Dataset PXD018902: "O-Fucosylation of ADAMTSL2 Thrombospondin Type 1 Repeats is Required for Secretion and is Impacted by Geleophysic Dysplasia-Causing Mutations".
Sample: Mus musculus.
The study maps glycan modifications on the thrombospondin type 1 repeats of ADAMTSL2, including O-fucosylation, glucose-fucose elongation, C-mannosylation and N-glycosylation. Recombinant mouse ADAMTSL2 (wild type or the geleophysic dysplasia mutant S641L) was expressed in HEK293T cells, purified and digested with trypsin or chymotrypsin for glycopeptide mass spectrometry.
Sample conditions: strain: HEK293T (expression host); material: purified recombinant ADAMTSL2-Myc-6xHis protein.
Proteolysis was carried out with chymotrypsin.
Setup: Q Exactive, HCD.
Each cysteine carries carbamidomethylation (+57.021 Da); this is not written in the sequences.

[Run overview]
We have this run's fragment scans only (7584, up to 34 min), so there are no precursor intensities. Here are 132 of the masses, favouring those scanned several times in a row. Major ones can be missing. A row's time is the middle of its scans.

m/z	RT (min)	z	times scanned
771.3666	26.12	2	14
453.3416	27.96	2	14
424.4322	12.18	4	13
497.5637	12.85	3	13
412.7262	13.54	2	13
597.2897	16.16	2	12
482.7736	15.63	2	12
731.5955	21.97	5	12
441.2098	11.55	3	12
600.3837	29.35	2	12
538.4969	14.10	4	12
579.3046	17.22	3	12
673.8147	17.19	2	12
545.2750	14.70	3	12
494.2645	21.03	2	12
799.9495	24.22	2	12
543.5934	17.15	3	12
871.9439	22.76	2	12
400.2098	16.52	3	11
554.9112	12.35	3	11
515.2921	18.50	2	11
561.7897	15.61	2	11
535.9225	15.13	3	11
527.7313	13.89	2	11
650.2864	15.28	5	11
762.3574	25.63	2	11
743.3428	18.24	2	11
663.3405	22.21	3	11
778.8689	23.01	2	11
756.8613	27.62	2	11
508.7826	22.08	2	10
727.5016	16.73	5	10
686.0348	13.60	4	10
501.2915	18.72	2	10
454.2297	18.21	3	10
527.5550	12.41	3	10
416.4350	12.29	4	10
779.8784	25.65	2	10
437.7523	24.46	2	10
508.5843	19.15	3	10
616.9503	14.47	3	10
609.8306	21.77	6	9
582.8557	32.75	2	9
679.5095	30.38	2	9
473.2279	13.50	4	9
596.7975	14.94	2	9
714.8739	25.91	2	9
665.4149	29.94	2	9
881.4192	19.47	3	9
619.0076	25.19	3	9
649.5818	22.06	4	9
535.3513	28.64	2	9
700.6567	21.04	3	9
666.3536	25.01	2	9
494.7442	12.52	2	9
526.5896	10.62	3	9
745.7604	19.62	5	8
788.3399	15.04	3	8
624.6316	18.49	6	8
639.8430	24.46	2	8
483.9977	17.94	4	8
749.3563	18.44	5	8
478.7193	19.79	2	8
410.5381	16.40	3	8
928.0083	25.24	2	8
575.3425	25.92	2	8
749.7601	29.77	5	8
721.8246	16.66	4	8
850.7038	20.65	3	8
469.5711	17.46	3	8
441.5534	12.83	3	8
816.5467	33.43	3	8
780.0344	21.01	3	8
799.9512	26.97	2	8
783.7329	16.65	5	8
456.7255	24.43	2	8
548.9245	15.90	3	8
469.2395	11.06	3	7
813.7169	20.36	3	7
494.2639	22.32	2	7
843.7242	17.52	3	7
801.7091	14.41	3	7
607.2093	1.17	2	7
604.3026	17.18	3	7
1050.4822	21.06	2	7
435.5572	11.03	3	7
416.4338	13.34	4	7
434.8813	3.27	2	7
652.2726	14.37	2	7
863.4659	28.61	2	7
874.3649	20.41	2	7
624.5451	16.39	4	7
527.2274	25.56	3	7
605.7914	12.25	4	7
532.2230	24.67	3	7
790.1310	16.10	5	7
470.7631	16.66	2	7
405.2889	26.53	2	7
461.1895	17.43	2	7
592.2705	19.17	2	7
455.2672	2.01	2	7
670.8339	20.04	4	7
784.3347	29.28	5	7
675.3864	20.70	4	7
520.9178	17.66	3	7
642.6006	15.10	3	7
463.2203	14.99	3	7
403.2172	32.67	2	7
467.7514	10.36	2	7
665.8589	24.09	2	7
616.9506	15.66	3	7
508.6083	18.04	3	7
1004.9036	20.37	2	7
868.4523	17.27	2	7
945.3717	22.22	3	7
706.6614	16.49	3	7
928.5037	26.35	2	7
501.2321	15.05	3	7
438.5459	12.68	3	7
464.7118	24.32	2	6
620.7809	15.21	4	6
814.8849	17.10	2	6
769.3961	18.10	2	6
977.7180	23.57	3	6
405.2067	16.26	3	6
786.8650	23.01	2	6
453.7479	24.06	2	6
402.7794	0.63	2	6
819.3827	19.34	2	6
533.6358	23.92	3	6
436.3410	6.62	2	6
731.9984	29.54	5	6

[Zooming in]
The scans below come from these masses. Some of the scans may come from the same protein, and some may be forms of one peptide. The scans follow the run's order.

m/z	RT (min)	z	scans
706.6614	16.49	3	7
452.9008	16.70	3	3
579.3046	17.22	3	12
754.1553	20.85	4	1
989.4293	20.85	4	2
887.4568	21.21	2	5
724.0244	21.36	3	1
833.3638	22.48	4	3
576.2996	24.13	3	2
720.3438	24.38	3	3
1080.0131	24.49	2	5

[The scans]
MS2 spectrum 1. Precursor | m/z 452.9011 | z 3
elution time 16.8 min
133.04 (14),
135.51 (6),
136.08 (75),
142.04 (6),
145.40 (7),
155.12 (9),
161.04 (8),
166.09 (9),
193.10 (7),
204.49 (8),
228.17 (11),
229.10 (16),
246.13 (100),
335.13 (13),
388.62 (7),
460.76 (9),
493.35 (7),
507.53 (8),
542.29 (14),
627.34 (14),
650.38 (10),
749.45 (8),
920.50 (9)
Candidate: CLYGNVEKVKF
Chance of being right: 99%
Assignments: 246.13 -> a2, 136.08 -> imm. Y, 133.04 -> a1, 542.29 -> y9++, 335.13 -> int. YGN, 228.17 -> int. KV, 650.38 -> y5, 460.76 -> y8++, 920.50 -> y8, 166.09 -> y1, 749.45 -> y6

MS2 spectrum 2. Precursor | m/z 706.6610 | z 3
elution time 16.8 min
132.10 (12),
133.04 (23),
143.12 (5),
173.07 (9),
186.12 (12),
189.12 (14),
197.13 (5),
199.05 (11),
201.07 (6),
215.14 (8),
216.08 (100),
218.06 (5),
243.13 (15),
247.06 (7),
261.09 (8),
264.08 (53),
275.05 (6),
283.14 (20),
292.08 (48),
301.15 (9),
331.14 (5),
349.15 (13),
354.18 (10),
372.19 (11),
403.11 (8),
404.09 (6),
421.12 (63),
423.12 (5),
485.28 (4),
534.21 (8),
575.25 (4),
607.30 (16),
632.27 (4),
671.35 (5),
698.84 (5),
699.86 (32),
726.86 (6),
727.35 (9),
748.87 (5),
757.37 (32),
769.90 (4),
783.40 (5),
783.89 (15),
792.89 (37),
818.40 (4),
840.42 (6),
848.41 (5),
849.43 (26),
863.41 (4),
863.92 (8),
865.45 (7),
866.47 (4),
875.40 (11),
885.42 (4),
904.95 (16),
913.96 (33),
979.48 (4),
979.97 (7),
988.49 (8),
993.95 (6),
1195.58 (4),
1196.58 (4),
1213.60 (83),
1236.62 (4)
Candidate: CMELAN[Deamidated]GKPQIRSGPECGL
Chance of being right: 99%
Assignments: 1213.60 -> y11, 421.12 -> b3, 264.08 -> a2, 292.08 -> b2, 792.89 -> y15++, 913.96 -> y17++, 699.86 -> y13++, 757.37 -> y14++, 849.43 -> y16++, 133.04 -> a1, 904.95 -> y17-H2O++, 607.30 -> y11++, 783.89 -> y15-H2O++, 243.13 -> int. EL, 189.12 -> y2, 349.15 -> y3, 186.12 -> int. GK, 132.10 -> y1, 875.40 -> y8, 372.19 -> int. AN[Deamidated]GK, 301.15 -> int. N[Deamidated]GK, 534.21 -> b4, 261.09 -> int. ME, 988.49 -> y9, 215.14 -> int. EL-CO, 403.11 -> b3-H2O, 840.42 -> y16-H2O++, 993.95 -> b18++, 671.35 -> y12++, 218.06 -> int. CG, 331.14 -> y3-H2O, 748.87 -> y14-NH3++, 1196.58 -> y11-NH3, 885.42 -> b16++, 1195.58 -> y11-H2O, 979.48 -> y18++, 632.27 -> y6, 575.25 -> y5

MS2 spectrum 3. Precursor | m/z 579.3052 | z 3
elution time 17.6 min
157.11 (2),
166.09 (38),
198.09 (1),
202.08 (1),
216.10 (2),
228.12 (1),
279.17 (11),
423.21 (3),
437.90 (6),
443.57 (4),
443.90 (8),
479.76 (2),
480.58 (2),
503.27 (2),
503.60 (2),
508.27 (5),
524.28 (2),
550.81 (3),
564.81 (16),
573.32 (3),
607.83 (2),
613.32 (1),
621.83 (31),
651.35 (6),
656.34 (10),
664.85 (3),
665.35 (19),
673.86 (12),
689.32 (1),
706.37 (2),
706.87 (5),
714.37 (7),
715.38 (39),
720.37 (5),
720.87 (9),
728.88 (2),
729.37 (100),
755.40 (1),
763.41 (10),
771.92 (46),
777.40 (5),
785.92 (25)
Candidate: RQTSSERLGLNSQLF
Chance of being right: 99%
Assignments: 729.37 -> b13++, 166.09 -> y1, 621.83 -> b11++, 785.92 -> b14++, 665.35 -> b12++, 564.81 -> b10++, 279.17 -> y2, 656.34 -> b12-H2O++, 720.87 -> b13-NH3++, 720.37 -> b13-H2O++, 508.27 -> b9++, 777.40 -> b14-NH3++, 423.21 -> b7++, 216.10 -> int. SQ, 479.76 -> b8++, 198.09 -> int. SQ-H2O, 689.32 -> b6, 613.32 -> b11-NH3++, 228.12 -> b4-H2O++, 202.08 -> int. NS

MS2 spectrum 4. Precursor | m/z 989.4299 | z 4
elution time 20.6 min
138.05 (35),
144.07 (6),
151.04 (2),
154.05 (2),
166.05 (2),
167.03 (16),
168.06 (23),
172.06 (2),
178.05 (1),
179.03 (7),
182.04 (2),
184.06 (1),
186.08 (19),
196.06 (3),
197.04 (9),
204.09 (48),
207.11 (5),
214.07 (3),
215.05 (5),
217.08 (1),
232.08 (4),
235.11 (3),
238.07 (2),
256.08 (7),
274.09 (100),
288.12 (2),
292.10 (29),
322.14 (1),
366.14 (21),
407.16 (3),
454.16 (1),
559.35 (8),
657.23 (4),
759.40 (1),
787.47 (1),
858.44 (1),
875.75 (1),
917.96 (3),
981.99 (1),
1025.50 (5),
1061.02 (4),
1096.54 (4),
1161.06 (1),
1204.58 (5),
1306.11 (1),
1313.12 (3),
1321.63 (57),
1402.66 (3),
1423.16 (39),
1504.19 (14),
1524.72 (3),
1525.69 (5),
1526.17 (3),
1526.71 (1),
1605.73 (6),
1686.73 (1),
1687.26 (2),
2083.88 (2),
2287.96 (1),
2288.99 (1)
Candidate: SFSEAASQSTESTERQELDSARLL with O-linked sugar of composition HexNAc2Hex2NeuAc2 (+1312.455 Da) (unlocalised)
Chance of being right: 90%
Assignments: 274.09 -> NeuAc-H2O oxonium, 1321.63 -> Y0++, 204.09 -> HexNAc oxonium, 1423.16 -> Y1++, 138.05 -> HexNAc fragment oxonium, 292.10 -> NeuAc oxonium, 168.06 -> HexNAc-2H2O oxonium, 366.14 -> HexHexNAc oxonium, 186.08 -> HexNAc-H2O oxonium, 559.35 -> y5, 144.07 -> HexNAc fragment oxonium, 1025.50 -> y18++, 207.11 -> a2, 1204.58 -> y22++, 657.23 -> HexHexNAcNeuAc oxonium, 1061.02 -> y19++, 1096.54 -> y20++, 235.11 -> b2, 917.96 -> y16++, 2083.88 -> b19, 288.12 -> int. SEA, 981.99 -> y17++, 1161.06 -> y21++, 759.40 -> y13++, 217.08 -> int. SE, 787.47 -> y7, 322.14 -> b3

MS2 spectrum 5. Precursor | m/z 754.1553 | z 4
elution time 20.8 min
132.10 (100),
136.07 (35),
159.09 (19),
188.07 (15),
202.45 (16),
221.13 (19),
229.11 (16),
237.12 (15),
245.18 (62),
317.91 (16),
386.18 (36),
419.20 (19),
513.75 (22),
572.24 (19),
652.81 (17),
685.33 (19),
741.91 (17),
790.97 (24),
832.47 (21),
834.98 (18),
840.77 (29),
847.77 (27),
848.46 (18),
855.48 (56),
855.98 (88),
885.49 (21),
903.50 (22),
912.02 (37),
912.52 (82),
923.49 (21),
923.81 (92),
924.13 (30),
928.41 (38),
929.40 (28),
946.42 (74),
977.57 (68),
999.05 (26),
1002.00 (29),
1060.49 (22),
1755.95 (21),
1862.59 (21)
Candidate: TFHADICTLPDTEKQIKKQTALVELL at M+1
Chance of being right: 90%
Assignments: 132.10 -> y1, 923.81 -> b24+++ iso1, 946.42 -> b8, 977.57 -> y17++, 245.18 -> y2, 928.41 -> b8-H2O, 386.18 -> b3, 923.49 -> b24+++, 572.24 -> b5, 685.33 -> b6, 221.13 -> a2, 229.11 -> b4++

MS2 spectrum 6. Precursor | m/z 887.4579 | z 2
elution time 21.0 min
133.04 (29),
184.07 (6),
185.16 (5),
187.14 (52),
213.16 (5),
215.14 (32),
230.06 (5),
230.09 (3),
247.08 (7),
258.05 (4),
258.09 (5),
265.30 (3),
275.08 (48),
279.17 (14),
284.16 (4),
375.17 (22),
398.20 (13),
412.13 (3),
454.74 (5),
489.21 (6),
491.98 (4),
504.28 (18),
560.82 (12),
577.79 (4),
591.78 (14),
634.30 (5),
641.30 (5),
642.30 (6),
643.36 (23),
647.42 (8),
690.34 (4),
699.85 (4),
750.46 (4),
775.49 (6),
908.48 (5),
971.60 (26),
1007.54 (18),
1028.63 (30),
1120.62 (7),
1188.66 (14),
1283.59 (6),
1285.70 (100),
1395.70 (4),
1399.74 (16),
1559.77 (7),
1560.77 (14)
Candidate: TICNPCGPVQRIVIF
Chance of being right: 99%
Assignments: 1285.70 -> y11, 187.14 -> a2, 275.08 -> int. CN, 215.14 -> b2, 1028.63 -> y9, 133.04 -> imm. C(cam), 971.60 -> y8, 643.36 -> y11++, 375.17 -> b3, 1399.74 -> y12, 1188.66 -> y10, 279.17 -> y2, 1560.77 -> y13 iso1, 647.42 -> y5, 1559.77 -> y13, 247.08 -> int. CN-CO, 642.30 -> b11++, 489.21 -> b4, 775.49 -> y6, 1283.59 -> b11, 185.16 -> int. IV-CO, 213.16 -> int. IV, 258.09 -> int. PC, 690.34 -> b12-NH3++, 230.09 -> int. PC-CO

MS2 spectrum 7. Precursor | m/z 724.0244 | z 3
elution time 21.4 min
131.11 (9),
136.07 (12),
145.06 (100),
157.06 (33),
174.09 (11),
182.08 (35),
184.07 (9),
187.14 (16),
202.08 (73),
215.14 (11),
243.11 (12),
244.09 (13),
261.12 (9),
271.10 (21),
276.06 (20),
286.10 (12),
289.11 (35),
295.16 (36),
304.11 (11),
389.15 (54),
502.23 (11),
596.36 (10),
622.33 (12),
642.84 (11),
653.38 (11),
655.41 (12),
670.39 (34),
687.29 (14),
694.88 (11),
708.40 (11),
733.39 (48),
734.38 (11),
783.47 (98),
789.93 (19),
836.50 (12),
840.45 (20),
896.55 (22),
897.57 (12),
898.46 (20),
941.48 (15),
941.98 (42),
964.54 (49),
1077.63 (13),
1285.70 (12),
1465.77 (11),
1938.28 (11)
Candidate: SGGSSDTICDLLGAKGKDILY
Chance of being right: 99%
Assignments: 145.06 -> b2, 202.08 -> b3, 389.15 -> int. ICD, 964.54 -> y9, 733.39 -> y13++, 295.16 -> y2, 289.11 -> b4, 182.08 -> y1, 271.10 -> b4-H2O, 840.45 -> y15++, 276.06 -> int. CD, 789.93 -> y14++, 187.14 -> int. TI-CO, 941.48 -> y17++, 687.29 -> b8-H2O, 1077.63 -> y10, 286.10 -> int. SDT-H2O, 136.07 -> imm. Y, 215.14 -> int. TI, 653.38 -> y12++, 304.11 -> int. SDT, 708.40 -> y6, 174.09 -> a3, 1465.77 -> y13, 184.07 -> b3-H2O, 261.12 -> a4

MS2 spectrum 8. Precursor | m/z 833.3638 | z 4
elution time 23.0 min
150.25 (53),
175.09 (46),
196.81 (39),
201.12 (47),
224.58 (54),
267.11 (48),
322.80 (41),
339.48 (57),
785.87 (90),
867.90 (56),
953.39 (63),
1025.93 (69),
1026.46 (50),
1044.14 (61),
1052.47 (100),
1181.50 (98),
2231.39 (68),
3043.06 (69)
Candidate: AMCVRYDGVEVDDSYCDALTRPEPVHEF
Chance of being right: 60%
Next best: anything else (confidence 40%)
Assignments: 1052.47 -> b9, 1181.50 -> b10, 785.87 -> y13++, 1025.93 -> y17++, 953.39 -> b8, 267.11 -> int. HE, 175.09 -> a2

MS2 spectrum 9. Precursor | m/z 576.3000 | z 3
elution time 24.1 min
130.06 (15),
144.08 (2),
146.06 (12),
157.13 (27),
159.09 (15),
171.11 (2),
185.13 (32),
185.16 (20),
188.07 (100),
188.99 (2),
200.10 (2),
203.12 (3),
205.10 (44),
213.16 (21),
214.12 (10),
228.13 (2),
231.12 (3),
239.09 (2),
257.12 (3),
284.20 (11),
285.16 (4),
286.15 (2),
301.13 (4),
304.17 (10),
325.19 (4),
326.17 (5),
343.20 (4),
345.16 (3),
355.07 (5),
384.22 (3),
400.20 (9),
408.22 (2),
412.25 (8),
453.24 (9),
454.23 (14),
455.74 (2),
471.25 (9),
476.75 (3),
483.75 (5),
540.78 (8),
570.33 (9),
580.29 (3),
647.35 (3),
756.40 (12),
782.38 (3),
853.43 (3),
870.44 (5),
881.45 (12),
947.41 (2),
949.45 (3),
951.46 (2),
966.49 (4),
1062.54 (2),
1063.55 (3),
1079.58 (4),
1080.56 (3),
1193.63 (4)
Candidate: IVAQGPTNQGLNVMVW
Chance of being right: 99%
Assignments: 205.10 -> y1, 213.16 -> b2, 185.16 -> a2, 159.09 -> imm. W, 284.20 -> b3, 304.17 -> y2, 412.25 -> b4, 966.49 -> b10, 1193.63 -> b12, 1079.58 -> b11, 285.16 -> int. GLN, 257.12 -> int. AQG, 345.16 -> int. NVM, 384.22 -> int. GLNV, 286.15 -> y2-H2O

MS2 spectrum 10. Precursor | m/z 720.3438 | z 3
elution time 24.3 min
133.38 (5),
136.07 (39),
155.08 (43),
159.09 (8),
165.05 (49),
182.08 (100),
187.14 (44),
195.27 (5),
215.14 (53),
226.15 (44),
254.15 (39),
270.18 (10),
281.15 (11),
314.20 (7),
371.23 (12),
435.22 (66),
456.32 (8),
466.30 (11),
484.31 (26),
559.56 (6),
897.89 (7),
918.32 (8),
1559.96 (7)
Candidate: TLVGIVSWGSSTCSTSTPGVY
Chance of being right: 90%
Assignments: 182.08 -> y1, 435.22 -> y4, 215.14 -> b2, 187.14 -> a2, 155.08 -> int. PG, 254.15 -> int. PGV, 136.07 -> imm. Y, 484.31 -> b5, 371.23 -> b4, 466.30 -> b5-H2O, 281.15 -> y2, 270.18 -> int. LVG, 159.09 -> imm. W, 314.20 -> b3

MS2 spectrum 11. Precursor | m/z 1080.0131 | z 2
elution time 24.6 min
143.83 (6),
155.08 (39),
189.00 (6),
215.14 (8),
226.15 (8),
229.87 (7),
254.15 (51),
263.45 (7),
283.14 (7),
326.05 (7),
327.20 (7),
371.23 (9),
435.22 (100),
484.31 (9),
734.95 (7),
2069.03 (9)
Same neutral mass as scan 10, in a different charge state and at about the same time. Recurring here: that scan's b2, b4, b5 and y4.
Candidate: TLVGIVSWGSSTCSTSTPGVY
Chance of being right: 60%
Next best: anything else (confidence 40%)
Assignments: 435.22 -> y4, 254.15 -> int. PGV, 155.08 -> int. PG, 371.23 -> b4, 484.31 -> b5, 215.14 -> b2

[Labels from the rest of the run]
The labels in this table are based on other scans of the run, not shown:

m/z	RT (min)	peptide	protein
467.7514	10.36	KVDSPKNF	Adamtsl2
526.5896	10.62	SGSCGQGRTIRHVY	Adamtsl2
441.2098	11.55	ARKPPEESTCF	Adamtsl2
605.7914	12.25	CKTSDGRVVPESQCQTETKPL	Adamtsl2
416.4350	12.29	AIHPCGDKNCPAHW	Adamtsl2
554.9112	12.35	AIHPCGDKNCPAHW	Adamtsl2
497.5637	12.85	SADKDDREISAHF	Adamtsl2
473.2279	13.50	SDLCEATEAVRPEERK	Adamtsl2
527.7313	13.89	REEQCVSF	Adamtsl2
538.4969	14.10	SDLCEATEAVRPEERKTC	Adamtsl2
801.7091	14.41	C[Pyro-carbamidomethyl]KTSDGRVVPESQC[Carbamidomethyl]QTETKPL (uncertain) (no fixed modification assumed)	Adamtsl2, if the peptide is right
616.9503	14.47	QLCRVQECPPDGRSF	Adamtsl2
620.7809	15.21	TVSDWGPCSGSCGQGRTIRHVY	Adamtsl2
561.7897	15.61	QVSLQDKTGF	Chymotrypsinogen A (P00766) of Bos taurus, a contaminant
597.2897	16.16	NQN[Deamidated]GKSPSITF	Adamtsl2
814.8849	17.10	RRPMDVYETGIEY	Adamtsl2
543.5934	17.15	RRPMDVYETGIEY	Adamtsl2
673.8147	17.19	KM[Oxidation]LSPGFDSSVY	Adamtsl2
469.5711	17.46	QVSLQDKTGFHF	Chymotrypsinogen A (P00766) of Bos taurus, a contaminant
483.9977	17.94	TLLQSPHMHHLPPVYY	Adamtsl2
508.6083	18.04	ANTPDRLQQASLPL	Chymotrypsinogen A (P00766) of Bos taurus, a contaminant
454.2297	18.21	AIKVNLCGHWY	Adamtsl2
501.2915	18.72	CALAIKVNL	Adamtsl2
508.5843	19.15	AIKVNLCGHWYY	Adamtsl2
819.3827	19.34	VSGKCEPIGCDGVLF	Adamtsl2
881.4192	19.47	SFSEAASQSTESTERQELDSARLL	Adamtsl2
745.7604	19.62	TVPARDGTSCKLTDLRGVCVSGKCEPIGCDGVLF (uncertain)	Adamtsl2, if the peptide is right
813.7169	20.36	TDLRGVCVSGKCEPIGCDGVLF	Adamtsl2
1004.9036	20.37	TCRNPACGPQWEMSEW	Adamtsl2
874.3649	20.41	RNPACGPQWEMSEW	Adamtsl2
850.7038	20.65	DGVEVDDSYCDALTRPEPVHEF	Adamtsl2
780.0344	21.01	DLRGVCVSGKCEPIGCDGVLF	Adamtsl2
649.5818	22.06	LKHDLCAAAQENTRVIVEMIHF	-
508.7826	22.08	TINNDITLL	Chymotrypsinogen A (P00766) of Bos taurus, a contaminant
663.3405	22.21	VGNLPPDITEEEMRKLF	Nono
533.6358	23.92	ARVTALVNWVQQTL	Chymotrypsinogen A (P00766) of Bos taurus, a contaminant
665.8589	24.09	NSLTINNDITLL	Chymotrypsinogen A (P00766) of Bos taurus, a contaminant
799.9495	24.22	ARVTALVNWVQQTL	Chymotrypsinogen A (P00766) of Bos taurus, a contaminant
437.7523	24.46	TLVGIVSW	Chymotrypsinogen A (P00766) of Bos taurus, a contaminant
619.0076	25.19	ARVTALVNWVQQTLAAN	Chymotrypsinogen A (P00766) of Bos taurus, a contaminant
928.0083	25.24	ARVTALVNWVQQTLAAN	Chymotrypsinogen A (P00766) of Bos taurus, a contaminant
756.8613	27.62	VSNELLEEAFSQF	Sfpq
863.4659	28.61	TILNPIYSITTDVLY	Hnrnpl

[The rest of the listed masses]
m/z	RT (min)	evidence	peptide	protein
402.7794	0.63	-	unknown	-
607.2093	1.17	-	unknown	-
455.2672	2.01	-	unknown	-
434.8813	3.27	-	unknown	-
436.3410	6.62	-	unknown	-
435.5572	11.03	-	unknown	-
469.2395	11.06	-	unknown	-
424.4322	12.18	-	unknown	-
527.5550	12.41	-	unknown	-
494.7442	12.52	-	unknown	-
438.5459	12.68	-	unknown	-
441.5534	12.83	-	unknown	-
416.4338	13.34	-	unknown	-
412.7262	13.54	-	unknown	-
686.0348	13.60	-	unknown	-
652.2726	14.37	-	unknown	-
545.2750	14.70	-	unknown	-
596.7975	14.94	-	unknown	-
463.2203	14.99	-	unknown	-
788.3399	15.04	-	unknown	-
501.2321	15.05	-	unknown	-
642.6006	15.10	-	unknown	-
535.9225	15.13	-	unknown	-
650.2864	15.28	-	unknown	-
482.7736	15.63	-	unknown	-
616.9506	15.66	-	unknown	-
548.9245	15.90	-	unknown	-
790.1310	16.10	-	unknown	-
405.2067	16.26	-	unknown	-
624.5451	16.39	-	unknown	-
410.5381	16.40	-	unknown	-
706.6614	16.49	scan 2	CMELAN[Deamidated]GKPQIRSGPECGL	Adamtsl2
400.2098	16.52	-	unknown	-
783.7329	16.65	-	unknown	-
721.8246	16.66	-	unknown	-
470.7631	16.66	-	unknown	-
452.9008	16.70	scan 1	CLYGNVEKVKF	Hnrnpl
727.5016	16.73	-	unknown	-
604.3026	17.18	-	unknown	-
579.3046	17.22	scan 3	RQTSSERLGLNSQLF	Adamtsl2
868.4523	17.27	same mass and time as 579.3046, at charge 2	RQTSSERLGLNSQLF	Adamtsl2
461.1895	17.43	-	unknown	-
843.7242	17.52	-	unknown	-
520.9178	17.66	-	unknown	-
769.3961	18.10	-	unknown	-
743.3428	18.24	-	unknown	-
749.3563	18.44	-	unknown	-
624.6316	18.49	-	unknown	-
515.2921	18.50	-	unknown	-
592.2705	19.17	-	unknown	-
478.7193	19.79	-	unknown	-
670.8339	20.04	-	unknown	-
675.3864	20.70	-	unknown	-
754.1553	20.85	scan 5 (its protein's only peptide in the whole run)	TFHADICTLPDTEKQIKKQTALVELL at M+1	ALB of Bos taurus, a contaminant (rests on one peptide)
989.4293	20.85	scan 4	SFSEAASQSTESTERQELDSARLL with O-linked sugar of composition HexNAc2Hex2NeuAc2 (+1312.455 Da); the site is not settled	Adamtsl2
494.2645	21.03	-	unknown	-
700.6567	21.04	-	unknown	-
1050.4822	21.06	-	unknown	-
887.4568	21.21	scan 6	TICNPCGPVQRIVIF	Hnrnpl
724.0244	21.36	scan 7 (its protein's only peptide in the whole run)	SGGSSDTICDLLGAKGKDILY	Nt5c2 (rests on one peptide)
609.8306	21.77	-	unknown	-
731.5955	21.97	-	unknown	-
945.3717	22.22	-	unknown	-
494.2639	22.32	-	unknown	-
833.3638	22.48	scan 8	AMCVRYDGVEVDDSYCDALTRPEPVHEF (uncertain)	Adamtsl2, if the peptide is right
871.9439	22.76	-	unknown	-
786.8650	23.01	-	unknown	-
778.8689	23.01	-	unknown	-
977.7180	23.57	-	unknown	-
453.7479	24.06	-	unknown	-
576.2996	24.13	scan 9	IVAQGPTNQGLNVMVW	Adamtsl2
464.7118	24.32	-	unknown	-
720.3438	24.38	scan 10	TLVGIVSWGSSTCSTSTPGVY	Chymotrypsinogen A (P00766) of Bos taurus, a contaminant
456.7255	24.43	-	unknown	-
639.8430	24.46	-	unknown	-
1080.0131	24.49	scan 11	TLVGIVSWGSSTCSTSTPGVY (uncertain)	Chymotrypsinogen A (P00766) of Bos taurus, a contaminant, if the peptide is right
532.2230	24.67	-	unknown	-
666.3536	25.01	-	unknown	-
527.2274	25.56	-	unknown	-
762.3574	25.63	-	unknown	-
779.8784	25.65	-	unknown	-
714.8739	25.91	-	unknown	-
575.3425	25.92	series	likely a PEG-type polymer or detergent, in a series with steps of C2H4O	-
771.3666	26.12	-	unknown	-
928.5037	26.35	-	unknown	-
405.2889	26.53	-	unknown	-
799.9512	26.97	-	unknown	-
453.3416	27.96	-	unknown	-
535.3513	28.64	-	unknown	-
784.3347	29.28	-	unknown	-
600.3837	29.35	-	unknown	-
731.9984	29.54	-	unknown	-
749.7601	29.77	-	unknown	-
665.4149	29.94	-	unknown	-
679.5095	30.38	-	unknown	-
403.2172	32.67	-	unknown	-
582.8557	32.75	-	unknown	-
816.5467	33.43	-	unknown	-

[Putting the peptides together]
- Scans 1 and 6: 2 peptides of Heterogeneous nuclear ribonucleoprotein L (Hnrnpl, Q8R081). These scans cover residues 210-224 and 401-411 of its 586 residues.
- Scans 2, 3, 4 and 9: 4 peptides of ADAMTS-like protein 2 (Adamtsl2, Q7TSK7). These scans cover residues 300-315, 345-368, 379-393 and 827-845 of its 957 residues. Scan 8 may belong here too.